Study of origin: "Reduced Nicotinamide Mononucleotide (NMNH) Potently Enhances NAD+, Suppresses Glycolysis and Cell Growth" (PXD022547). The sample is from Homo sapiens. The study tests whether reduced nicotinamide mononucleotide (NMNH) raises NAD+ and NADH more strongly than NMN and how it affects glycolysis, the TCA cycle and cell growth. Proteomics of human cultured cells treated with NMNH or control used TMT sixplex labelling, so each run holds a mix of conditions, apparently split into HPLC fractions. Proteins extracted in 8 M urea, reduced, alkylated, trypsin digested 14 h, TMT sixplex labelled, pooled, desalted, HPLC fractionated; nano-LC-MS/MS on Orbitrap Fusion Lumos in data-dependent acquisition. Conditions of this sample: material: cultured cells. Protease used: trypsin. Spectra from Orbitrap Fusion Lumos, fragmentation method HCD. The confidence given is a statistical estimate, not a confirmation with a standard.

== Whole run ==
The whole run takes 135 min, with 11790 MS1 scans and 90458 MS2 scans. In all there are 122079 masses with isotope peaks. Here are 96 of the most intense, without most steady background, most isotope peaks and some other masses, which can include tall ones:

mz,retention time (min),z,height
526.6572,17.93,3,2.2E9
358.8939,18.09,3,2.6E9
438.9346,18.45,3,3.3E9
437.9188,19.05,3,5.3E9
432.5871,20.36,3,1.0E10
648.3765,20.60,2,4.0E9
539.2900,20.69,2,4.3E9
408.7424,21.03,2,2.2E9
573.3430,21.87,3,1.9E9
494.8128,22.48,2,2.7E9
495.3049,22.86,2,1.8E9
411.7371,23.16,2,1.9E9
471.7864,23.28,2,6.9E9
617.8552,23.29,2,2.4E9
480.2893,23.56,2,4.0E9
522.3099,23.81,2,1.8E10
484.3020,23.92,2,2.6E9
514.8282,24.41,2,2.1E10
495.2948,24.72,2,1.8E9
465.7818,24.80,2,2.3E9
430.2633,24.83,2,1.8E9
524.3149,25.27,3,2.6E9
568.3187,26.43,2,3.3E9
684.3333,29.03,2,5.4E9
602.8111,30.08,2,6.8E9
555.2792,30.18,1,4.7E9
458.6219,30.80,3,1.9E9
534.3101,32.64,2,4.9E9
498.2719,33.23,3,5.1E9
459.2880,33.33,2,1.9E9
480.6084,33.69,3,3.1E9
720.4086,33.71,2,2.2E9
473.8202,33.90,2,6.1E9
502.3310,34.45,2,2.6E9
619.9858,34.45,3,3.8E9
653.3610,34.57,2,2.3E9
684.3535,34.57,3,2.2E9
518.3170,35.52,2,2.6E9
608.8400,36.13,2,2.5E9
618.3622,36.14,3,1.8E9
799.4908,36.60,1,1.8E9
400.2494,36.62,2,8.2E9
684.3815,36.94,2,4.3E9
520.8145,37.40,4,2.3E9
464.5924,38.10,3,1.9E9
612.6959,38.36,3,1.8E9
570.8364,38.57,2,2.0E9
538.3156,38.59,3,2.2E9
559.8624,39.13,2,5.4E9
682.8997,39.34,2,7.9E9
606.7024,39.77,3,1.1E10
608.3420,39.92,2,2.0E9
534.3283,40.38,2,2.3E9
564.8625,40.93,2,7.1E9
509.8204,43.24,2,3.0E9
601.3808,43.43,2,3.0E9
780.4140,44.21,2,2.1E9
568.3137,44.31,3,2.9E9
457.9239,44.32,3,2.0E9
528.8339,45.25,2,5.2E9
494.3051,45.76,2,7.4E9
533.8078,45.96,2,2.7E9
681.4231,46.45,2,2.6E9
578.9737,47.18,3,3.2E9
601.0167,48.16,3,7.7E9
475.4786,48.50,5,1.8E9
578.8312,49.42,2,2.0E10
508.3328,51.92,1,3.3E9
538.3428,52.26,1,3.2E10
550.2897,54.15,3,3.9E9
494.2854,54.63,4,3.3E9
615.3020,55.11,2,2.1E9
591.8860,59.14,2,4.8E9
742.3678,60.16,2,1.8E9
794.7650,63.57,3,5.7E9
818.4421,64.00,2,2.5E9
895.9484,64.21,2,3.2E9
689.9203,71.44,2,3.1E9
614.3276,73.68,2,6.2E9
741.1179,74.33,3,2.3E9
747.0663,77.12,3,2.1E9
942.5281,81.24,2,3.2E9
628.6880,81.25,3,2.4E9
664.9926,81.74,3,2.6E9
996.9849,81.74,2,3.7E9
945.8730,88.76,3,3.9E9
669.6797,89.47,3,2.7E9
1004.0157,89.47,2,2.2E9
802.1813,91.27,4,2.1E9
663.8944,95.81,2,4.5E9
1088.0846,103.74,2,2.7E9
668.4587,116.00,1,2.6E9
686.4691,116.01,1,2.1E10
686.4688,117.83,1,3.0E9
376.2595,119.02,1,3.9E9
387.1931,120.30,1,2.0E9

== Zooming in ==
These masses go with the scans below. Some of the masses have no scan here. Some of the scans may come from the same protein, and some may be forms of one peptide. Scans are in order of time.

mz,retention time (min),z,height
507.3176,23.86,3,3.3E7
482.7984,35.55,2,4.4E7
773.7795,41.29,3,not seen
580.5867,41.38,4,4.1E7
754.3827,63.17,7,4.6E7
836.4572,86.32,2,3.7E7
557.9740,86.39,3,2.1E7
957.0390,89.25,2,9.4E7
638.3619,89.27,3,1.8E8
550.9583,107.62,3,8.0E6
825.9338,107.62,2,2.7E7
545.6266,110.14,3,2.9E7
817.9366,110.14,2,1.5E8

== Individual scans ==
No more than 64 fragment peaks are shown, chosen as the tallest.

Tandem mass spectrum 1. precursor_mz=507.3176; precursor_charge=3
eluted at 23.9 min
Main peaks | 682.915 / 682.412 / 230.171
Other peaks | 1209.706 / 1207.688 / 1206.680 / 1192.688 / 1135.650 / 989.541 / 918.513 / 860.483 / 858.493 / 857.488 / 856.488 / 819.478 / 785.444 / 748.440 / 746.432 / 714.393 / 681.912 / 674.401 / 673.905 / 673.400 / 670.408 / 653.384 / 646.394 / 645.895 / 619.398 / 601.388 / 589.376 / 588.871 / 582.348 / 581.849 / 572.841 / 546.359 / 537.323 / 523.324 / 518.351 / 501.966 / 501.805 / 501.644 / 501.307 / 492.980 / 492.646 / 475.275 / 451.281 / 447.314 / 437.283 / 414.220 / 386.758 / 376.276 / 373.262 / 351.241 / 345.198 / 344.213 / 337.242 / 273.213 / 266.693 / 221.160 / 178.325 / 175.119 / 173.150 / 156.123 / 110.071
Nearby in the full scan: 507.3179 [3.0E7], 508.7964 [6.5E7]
Assigned peaks: y1 +K[TMT6plex] 376.276, y2 +A 447.314, y3 +A 518.351, y4 +T 619.398, y5 +E 748.440, y6 +A 819.478, y7^2 +K[TMT6plex] 588.871, b1 +[TMT6plex]-N 344.213, b2^2 +K[TMT6plex] 351.241, b3^2 +A 386.758, b4^2 +E 451.281, b5^2 +T 501.805, b6^2 +A 537.323, b7^2 +A 572.841, y4-H2O 601.388, parent-NH3^3 501.644, tag ion 230.171, y7^2 13C 589.376
Candidate: [TMT6plex]-NK[TMT6plex]AETAAK[TMT6plex], 99%

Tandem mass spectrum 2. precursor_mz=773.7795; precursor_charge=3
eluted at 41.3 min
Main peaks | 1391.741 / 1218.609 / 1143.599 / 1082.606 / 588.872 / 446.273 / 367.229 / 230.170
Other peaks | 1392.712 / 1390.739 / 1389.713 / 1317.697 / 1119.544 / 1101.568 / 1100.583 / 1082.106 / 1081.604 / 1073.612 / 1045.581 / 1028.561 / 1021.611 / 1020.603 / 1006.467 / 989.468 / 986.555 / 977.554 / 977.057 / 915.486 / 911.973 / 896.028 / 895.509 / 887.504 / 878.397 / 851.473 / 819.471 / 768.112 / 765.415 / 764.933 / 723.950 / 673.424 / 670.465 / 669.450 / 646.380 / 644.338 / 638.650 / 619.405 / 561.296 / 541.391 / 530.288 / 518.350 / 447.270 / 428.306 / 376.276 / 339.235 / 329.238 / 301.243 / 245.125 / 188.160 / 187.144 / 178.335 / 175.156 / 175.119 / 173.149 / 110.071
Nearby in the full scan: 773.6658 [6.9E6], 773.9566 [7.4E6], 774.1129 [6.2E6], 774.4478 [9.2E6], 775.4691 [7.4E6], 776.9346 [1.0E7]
Relative to scan 1, this peptide measures about 799.39 Da heavier. The peaks in common include that scan's y1, y3, y4, y6 and y7^2. Moved by the same mass: that scan's b1 to 1143.599 (b9 here).
Assigned peaks: y1 +K[TMT6plex] 376.276, y3 +AA 518.350, y4 +T 619.405, y6 +AE 819.471, y7^2 +K[TMT6plex] 588.872, y8^2 +N[Deamidated] 646.380, y14^2 895.509, y15^2 +Y 977.057, b1 +[TMT6plex]-H 367.229, b2 +Y 530.288, b4 +GG 644.338, b7 +LTG 915.486, b8 +L 1028.561, b9 +N[Deamidated] 1143.599, a1 339.235, parent-NH3^3 768.112, H immonium 110.071, tag ion 230.170, y15^2 13C 977.554
Candidate: [TMT6plex]-HYGGLTGLN[Deamidated]K[TMT6plex]AETAAK[TMT6plex], 99%

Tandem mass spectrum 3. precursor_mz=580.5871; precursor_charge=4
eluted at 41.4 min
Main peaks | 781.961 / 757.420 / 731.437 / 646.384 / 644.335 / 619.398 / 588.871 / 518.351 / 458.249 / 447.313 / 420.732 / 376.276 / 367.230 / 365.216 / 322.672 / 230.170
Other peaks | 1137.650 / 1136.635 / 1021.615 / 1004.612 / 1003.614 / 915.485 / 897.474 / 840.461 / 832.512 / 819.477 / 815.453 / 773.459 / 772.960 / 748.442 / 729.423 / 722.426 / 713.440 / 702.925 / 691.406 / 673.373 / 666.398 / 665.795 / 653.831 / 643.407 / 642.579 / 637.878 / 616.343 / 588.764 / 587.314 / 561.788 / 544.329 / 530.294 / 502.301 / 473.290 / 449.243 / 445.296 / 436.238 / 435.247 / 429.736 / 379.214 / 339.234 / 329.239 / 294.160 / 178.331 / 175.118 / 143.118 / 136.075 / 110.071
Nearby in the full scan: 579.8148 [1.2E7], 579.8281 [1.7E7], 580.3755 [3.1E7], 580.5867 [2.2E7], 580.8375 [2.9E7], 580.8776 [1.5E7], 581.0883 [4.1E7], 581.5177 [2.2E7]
Same neutral mass as scan 2, in a different charge state and at about the same time. The peaks in common include scan 2's b4, b7, y1, y3, y4, y6, y7^2 and y8^2.
Assigned peaks: y1 +K[TMT6plex] 376.276, y2 +A 447.313, y3 +A 518.351, y4 +T 619.398, y5 +E 748.442, y6 +A 819.477, y7^2 +K[TMT6plex] 588.871, y8^2 +N[Deamidated] 646.384, y9^2 +L 702.925, y10^2 +G 731.437, y11^2 +T 781.961, b1 +[TMT6plex]-H 367.230, b2 +Y 530.294, b3 +G 587.314, b3^2 294.160, b4 +G 644.335, b4^2 322.672, b5 +L 757.420, b5^2 379.214, b6^2 +T 429.736, b7 +G 915.485, b7^2 458.249, y8-NH3^2 637.878, y10-H2O^2 722.426, y11-H2O^2 772.960, b6-H2O 840.461, b6-H2O^2 420.732, b7-H2O 897.474, b7-H2O^2 449.243, a1 339.234, a2 502.301, a4 616.343, a5 729.423, int. N[Deamidated]K[TMT6plex]-CO 445.296, int. N[Deamidated]K[TMT6plex] 473.290, int. N[Deamidated]K[TMT6plex]A 544.329, int. N[Deamidated]K[TMT6plex]AE 673.373, H immonium 110.071, Y immonium 136.075, tag ion 230.170, y11-H2O^2 13C 773.459
Candidate: [TMT6plex]-HYGGLTGLN[Deamidated]K[TMT6plex]AETAAK[TMT6plex], 99%

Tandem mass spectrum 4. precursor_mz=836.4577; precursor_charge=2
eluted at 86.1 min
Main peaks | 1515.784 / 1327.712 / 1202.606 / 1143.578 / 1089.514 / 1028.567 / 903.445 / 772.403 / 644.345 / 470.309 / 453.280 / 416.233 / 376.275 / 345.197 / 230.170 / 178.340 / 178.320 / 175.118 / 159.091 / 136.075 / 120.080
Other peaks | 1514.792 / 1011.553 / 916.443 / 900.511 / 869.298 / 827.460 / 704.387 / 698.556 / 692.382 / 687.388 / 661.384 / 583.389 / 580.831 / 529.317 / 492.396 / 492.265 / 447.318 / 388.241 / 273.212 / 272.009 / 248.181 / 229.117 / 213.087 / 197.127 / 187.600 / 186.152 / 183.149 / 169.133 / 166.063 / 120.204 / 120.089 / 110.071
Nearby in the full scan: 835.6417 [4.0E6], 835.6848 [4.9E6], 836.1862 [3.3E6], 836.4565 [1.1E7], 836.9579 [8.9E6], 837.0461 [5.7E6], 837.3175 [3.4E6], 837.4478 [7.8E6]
Assigned peaks: y1 +R 175.118, y4 +PVV 470.309, y5 +L 583.389, y7 +MW 900.511, y8 +Q 1028.567, y11 +AID 1327.712, b1 +[TMT6plex]-D 345.197, b2 +A 416.233, b3 +I 529.317, b4 +D 644.345, b5 +Q 772.403, b6 +M 903.445, b7 +W 1089.514, b8 +L 1202.606, y4-NH3 453.280, y8-NH3 1011.553, a2 388.241, parent-H2O^2 827.460, int. PV-CO 169.133, int. PV 197.127, int. ID 229.117, W immonium 159.091, tag ion 230.170
Candidate: [TMT6plex]-DAIDQMWLPVVR, 99%

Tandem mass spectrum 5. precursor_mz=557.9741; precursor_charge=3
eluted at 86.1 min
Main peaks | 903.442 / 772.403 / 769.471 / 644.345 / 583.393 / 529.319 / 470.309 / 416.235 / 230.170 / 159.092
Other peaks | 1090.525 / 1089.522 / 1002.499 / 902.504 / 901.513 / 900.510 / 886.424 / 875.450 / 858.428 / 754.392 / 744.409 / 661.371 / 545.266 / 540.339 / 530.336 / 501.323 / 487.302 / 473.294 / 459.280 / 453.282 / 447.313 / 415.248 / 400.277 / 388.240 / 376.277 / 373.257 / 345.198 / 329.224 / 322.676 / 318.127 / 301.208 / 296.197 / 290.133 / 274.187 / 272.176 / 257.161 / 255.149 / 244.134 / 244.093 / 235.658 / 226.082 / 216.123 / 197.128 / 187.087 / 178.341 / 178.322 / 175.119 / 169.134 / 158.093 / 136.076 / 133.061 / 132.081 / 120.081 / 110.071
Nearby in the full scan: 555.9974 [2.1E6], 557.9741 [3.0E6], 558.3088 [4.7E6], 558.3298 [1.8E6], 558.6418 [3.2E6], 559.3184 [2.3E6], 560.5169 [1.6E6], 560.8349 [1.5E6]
The same neutral mass as scan 4, in a different charge state and at about the same time. The peaks in common include that scan's b4, b5, b6, b7, y1, y4, y5 and y7.
Assigned peaks: y1 +R 175.119, y2 +V 274.187, y3 +V 373.257, y4 +P 470.309, y4^2 235.658, y5 +L 583.393, y6 +W 769.471, y7 +M 900.510, b1 +[TMT6plex]-D 345.198, b2 +A 416.235, b3 +I 529.319, b4 +D 644.345, b5 +Q 772.403, b6 +M 903.442, b7 +W 1089.522, y1-NH3 158.093, y2-NH3 257.161, y4-NH3 453.282, b5-H2O 754.392, b6-NH3 886.424, a2 388.240, a3 501.323, a5 744.409, a6 875.450, int. PV-CO 169.134, int. PV 197.128, int. DQ 244.093, int. MW-CO 290.133, int. PVV 296.197, int. MW 318.127, W immonium 159.092, tag ion 230.170, y7 13C 901.513, b7 13C 1090.525
Candidate: [TMT6plex]-DAIDQMWLPVVR, 99%

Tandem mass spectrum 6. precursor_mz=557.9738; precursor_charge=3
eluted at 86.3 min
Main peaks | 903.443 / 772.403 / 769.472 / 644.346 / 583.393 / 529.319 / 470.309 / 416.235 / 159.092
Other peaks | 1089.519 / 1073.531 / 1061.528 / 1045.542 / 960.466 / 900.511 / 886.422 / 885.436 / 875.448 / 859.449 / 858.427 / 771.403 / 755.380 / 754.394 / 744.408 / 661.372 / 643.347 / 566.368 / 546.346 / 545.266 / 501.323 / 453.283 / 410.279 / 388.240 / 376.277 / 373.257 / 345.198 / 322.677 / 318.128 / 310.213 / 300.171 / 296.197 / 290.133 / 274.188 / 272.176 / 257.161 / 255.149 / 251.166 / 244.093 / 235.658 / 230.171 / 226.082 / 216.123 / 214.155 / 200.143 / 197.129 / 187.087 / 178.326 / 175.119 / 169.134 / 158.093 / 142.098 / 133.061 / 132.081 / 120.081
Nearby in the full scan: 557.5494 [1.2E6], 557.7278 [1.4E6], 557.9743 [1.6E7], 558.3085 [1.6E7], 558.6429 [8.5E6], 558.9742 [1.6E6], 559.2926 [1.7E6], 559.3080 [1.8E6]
Same precursor as scan 5 and at about the same time. The peaks in common include that scan's y1, y2, y3, y4, y4^2, y5, y6 and y7.
Assigned peaks: y1 +R 175.119, y2 +V 274.188, y3 +V 373.257, y4 +P 470.309, y4^2 235.658, y5 +L 583.393, y6 +W 769.472, y7 +M 900.511, b1 +[TMT6plex]-D 345.198, b2 +A 416.235, b3 +I 529.319, b4 +D 644.346, b5 +Q 772.403, b6 +M 903.443, b7 +W 1089.519, y1-NH3 158.093, y2-NH3 257.161, y4-NH3 453.283, y5-NH3 566.368, b5-H2O 754.394, b5-NH3 755.380, b6-H2O 885.436, b6-NH3 886.422, a2 388.240, a3 501.323, a5 744.408, a6 875.448, a7 1061.528, int. PV-CO 169.134, int. PV 197.129, int. DQ 244.093, int. WL-CO 272.176, int. MW-CO 290.133, int. PVV 296.197, int. WL 300.171, int. LPV 310.213, int. MW 318.128, W immonium 159.092, tag ion 230.171
Candidate: [TMT6plex]-DAIDQMWLPVVR, 99%

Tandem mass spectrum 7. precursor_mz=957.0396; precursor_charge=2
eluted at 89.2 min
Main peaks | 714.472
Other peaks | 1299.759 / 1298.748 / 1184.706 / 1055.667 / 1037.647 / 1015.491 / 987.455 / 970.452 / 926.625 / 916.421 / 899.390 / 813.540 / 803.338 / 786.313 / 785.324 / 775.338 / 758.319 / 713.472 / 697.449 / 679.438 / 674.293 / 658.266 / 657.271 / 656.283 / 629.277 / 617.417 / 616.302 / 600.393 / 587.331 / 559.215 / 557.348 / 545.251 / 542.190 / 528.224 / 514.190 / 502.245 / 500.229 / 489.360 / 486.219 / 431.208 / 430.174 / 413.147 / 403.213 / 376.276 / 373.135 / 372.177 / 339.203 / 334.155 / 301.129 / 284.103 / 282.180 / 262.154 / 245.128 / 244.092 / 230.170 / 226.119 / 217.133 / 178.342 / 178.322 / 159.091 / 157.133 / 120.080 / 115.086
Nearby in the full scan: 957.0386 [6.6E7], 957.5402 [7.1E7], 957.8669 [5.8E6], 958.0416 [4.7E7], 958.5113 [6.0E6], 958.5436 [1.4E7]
Assigned peaks: y1 +K[TMT6plex] 376.276, y2 +I 489.360, y3 +Q 617.417, y4 +P 714.472, y5 +V 813.540, y6 +I 926.625, y7 +E 1055.667, y8 +E 1184.706, y9 +N 1298.748, b3 +ALP 282.180, b8 987.455, y3-NH3 600.393, y4-NH3 697.449, y7-H2O 1037.647, a2 157.133, int. PF-CO 217.133, int. PQ 226.119, int. NE 244.092, int. PF 245.128, int. WN 301.129, int. FW 334.155, int. PQI 339.203, int. EEI 372.177, int. NEE 373.135, int. WNE 430.174, int. PFW 431.208, int. NEEI 486.219, int. PFWN 545.251, int. WNEE 559.215, int. PFWNE 674.293, int. PFWNEE 803.338, F immonium 120.080, W immonium 159.091, tag ion 230.170, y9 13C 1299.759
Candidate: ALPFWNEEIVPQIK[TMT6plex], 99%

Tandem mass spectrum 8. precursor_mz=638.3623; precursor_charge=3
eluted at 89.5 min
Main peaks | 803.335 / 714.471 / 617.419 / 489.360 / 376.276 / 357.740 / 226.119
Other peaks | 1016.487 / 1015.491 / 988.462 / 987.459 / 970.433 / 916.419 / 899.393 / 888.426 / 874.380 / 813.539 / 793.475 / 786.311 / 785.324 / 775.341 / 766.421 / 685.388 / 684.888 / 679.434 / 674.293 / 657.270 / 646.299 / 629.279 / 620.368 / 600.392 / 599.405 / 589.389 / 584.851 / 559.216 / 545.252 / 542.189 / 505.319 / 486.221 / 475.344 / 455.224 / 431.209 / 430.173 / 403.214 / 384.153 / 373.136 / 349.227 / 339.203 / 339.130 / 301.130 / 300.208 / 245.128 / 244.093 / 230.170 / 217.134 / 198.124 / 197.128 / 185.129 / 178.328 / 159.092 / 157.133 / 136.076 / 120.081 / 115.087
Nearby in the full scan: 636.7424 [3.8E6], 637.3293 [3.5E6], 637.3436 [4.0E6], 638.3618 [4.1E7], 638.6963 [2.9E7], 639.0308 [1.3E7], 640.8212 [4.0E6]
Same neutral mass as scan 7, in a different charge state and at about the same time. The peaks in common include scan 7's b8, y1, y2, y3, y4 and y5.
Assigned peaks: y1 +K[TMT6plex] 376.276, y2 +I 489.360, y3 +Q 617.419, y4 +P 714.471, y4^2 357.740, y5 +V 813.539, b2 +AL 185.129, b8 987.459, y3-H2O 599.405, y3-NH3 600.392, y4-NH3^2 349.227, b8-NH3 970.433, a2 157.133, int. VP 197.128, int. PQ-CO 198.124, int. PF-CO 217.134, int. PQ 226.119, int. NE 244.093, int. PF 245.128, int. WN 301.130, int. PQI 339.203, int. NEE 373.136, int. WNE 430.173, int. PFW 431.209, int. NEEI 486.221, int. PFWN 545.252, int. WNEE 559.216, int. PFWNE 674.293, int. PFWNEE 803.335, F immonium 120.081, W immonium 159.092, tag ion 230.170, b8 13C 988.462
Candidate: ALPFWNEEIVPQIK[TMT6plex], 99%

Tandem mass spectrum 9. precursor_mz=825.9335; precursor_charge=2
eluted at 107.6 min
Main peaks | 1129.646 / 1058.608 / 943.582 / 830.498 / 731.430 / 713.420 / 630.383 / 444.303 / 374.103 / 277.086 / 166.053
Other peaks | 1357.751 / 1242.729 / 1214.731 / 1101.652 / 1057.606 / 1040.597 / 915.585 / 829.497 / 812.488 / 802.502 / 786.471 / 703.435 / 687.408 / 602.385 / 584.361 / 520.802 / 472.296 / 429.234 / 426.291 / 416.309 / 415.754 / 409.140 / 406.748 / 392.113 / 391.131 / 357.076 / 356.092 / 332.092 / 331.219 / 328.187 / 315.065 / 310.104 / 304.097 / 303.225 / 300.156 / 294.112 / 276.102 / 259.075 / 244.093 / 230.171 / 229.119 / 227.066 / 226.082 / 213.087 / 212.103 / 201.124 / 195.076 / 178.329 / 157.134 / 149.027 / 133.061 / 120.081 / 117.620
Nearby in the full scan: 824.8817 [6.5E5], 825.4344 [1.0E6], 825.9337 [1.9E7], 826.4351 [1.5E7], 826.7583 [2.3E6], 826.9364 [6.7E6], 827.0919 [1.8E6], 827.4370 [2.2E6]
Assigned peaks: y1 +M[Oxidation] 166.053, y2 +Q 294.112, y3 +D 409.140, b1 +[TMT6plex]-T 331.219, b2 +L 444.303, b3 +W 630.383, b4 +T 731.430, b5 +V 830.498, b6 +L 943.582, b7 +D 1058.608, b8 +A 1129.646, b9 +I 1242.729, b10 +D 1357.751, y2-H2O 276.102, y2-NH3 277.086, y3-H2O 391.131, y3-NH3 392.113, b2-H2O 426.291, b4-H2O 713.420, b5-H2O 812.488, b7-H2O 1040.597, a1 303.225, a2 416.309, a3 602.385, a4 703.435, a5 802.502, a6 915.585, a8 1101.652, a9 1214.731, int. TV 201.124, int. LD 229.119, int. DQ 244.093, int. LDA 300.156, int. VLD 328.187, int. TVLD 429.234, tag ion 230.171
Candidate: [TMT6plex]-TLWTVLDAIDQM[Oxidation], 99%

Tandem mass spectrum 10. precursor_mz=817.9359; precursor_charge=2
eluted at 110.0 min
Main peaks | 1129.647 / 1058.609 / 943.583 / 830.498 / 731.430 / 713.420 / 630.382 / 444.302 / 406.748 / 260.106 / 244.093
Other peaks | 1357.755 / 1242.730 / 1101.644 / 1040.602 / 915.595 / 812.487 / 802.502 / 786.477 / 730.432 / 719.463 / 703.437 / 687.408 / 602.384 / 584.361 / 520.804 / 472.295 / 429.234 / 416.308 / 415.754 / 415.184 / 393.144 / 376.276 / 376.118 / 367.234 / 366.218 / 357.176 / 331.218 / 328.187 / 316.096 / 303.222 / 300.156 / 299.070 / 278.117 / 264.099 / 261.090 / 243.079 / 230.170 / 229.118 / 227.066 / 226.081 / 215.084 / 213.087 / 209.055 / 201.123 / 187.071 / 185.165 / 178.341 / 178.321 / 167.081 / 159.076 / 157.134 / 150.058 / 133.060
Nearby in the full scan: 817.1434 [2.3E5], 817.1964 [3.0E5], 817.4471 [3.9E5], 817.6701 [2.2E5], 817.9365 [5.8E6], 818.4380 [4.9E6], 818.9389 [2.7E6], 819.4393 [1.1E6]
Against scan 9, the neutral mass is about 16.00 Da lighter. The peaks in common include that scan's b3, b4, b5, b6, b7, b8, b9 and b10. Shifted by that mass: scan 9's y1 to 150.058, y2 to 278.117, y3 to 393.144.
Assigned peaks: y1 +M 150.058, y2 +Q 278.117, y3 +D 393.144, b1 +[TMT6plex]-T 331.218, b2 +L 444.302, b3 +W 630.382, b4 +T 731.430, b5 +V 830.498, b6 +L 943.583, b7 +D 1058.609, b8 +A 1129.647, b9 +I 1242.730, b10 +D 1357.755, y2-H2O 260.106, y2-NH3 261.090, y3-NH3 376.118, b4-H2O 713.420, b5-H2O 812.487, b7-H2O 1040.602, a1 303.222, a2 416.308, a3 602.384, a4 703.437, a5 802.502, int. DA-CO 159.076, int. DA 187.071, int. TV 201.123, int. LD 229.118, int. DQ 244.093, int. LDA 300.156, int. VLD 328.187, int. IDQ 357.176, int. DAID 415.184, int. TVLD 429.234, tag ion 230.170
Candidate: [TMT6plex]-TLWTVLDAIDQM, 99%

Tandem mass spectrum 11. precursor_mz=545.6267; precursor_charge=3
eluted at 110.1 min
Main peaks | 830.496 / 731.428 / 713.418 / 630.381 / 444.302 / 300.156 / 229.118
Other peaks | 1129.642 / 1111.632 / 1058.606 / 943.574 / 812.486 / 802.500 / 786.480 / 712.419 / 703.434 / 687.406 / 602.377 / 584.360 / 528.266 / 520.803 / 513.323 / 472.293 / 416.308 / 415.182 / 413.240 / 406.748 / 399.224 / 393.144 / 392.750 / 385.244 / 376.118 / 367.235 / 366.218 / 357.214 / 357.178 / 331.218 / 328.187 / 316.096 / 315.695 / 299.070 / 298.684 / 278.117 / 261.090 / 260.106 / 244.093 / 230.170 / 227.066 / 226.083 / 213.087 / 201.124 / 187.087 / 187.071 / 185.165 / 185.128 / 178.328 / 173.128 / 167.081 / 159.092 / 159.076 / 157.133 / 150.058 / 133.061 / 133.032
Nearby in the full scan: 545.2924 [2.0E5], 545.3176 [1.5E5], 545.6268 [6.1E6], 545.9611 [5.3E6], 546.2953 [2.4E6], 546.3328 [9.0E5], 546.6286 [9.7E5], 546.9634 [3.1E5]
Same neutral mass as scan 10, at another charge and at about the same time. The peaks in common include that scan's b4, b5, b6, b7, b8, y1, y2 and y3.
Assigned peaks: y1 +M 150.058, y2 +Q 278.117, y3 +D 393.144, b1 +[TMT6plex]-T 331.218, b2 +L 444.302, b3 +W 630.381, b4 +T 731.428, b5 +V 830.496, b6 +L 943.574, b7 +D 1058.606, b8 +A 1129.642, y2-H2O 260.106, y2-NH3 261.090, y3-NH3 376.118, b4-H2O 713.418, b5-H2O 812.486, b8-H2O 1111.632, a2 416.308, a4 703.434, a5 802.500, int. AI-CO 157.133, int. DA-CO 159.076, int. TV-CO 173.128, int. AI 185.128, int. DA 187.071, int. TV 201.124, int. LD 229.118, int. DQ 244.093, int. LDA 300.156, int. VLD 328.187, int. IDQ 357.178, int. VLDA 399.224, int. LDAI 413.240, int. DAID 415.182, W immonium 159.092, tag ion 230.170
Candidate: [TMT6plex]-TLWTVLDAIDQM, 99%

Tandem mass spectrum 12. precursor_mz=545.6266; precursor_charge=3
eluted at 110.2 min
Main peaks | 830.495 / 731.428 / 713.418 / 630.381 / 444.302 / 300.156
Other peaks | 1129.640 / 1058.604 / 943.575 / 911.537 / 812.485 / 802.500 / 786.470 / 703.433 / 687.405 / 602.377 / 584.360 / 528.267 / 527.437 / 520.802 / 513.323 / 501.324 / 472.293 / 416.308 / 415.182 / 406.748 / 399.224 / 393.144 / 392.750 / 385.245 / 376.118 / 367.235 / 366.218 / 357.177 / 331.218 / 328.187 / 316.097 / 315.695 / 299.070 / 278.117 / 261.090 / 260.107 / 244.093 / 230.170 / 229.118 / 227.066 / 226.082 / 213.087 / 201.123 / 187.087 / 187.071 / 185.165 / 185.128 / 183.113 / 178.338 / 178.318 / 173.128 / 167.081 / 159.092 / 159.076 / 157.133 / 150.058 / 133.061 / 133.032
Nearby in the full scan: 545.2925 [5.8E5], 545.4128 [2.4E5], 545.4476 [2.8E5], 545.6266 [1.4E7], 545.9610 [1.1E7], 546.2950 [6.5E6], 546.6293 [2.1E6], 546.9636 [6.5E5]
The same precursor as scan 11 and at about the same time. Recurring here: scan 11's b4, b5, b6, b7, b8, y1, y2 and y3.
Assigned peaks: y1 +M 150.058, y2 +Q 278.117, y3 +D 393.144, b1 +[TMT6plex]-T 331.218, b2 +L 444.302, b3 +W 630.381, b4 +T 731.428, b5 +V 830.495, b6 +L 943.575, b7 +D 1058.604, b8 +A 1129.640, y2-H2O 260.107, y2-NH3 261.090, y3-NH3 376.118, b4-H2O 713.418, b5-H2O 812.485, a2 416.308, a4 703.433, a5 802.500, int. AI-CO 157.133, int. DA-CO 159.076, int. TV-CO 173.128, int. TV-H2O 183.113, int. AI 185.128, int. DA 187.071, int. TV 201.123, int. LD 229.118, int. DQ 244.093, int. LDA 300.156, int. VLD 328.187, int. IDQ 357.177, int. VLDA 399.224, int. DAID 415.182, W immonium 159.092, tag ion 230.170
Candidate: [TMT6plex]-TLWTVLDAIDQM, 99%

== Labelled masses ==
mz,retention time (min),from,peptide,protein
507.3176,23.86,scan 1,[TMT6plex]-NK[TMT6plex]AETAAK[TMT6plex],PGAM1 (or a close relative)
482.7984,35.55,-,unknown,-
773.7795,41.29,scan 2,[TMT6plex]-HYGGLTGLN[Deamidated]K[TMT6plex]AETAAK[TMT6plex],PGAM1 (or a close relative)
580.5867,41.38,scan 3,[TMT6plex]-HYGGLTGLN[Deamidated]K[TMT6plex]AETAAK[TMT6plex],PGAM1 (or a close relative)
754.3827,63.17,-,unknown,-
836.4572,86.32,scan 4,[TMT6plex]-DAIDQMWLPVVR,PGAM1 (or a close relative)
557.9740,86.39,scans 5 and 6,[TMT6plex]-DAIDQMWLPVVR,PGAM1 (or a close relative)
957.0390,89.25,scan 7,ALPFWNEEIVPQIK[TMT6plex],PGAM1 (or a close relative)
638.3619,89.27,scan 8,ALPFWNEEIVPQIK[TMT6plex],PGAM1 (or a close relative)
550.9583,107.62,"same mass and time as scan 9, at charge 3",[TMT6plex]-TLWTVLDAIDQM[Oxidation],PGAM1 (or a close relative)
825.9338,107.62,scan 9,[TMT6plex]-TLWTVLDAIDQM[Oxidation],PGAM1 (or a close relative)
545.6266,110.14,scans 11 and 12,[TMT6plex]-TLWTVLDAIDQM,PGAM1 (or a close relative)
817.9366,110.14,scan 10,[TMT6plex]-TLWTVLDAIDQM,PGAM1 (or a close relative)

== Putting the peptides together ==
- Scans 1, 2, 3, 4, 5, 6, 7, 8, 9, 10, 11 and 12: 5 peptides of Phosphoglycerate mutase 1 (PGAM1, P18669). These scans cover residues 66-83, 91-106 and 163-176 of its 254 residues. Each could also come from a close relative.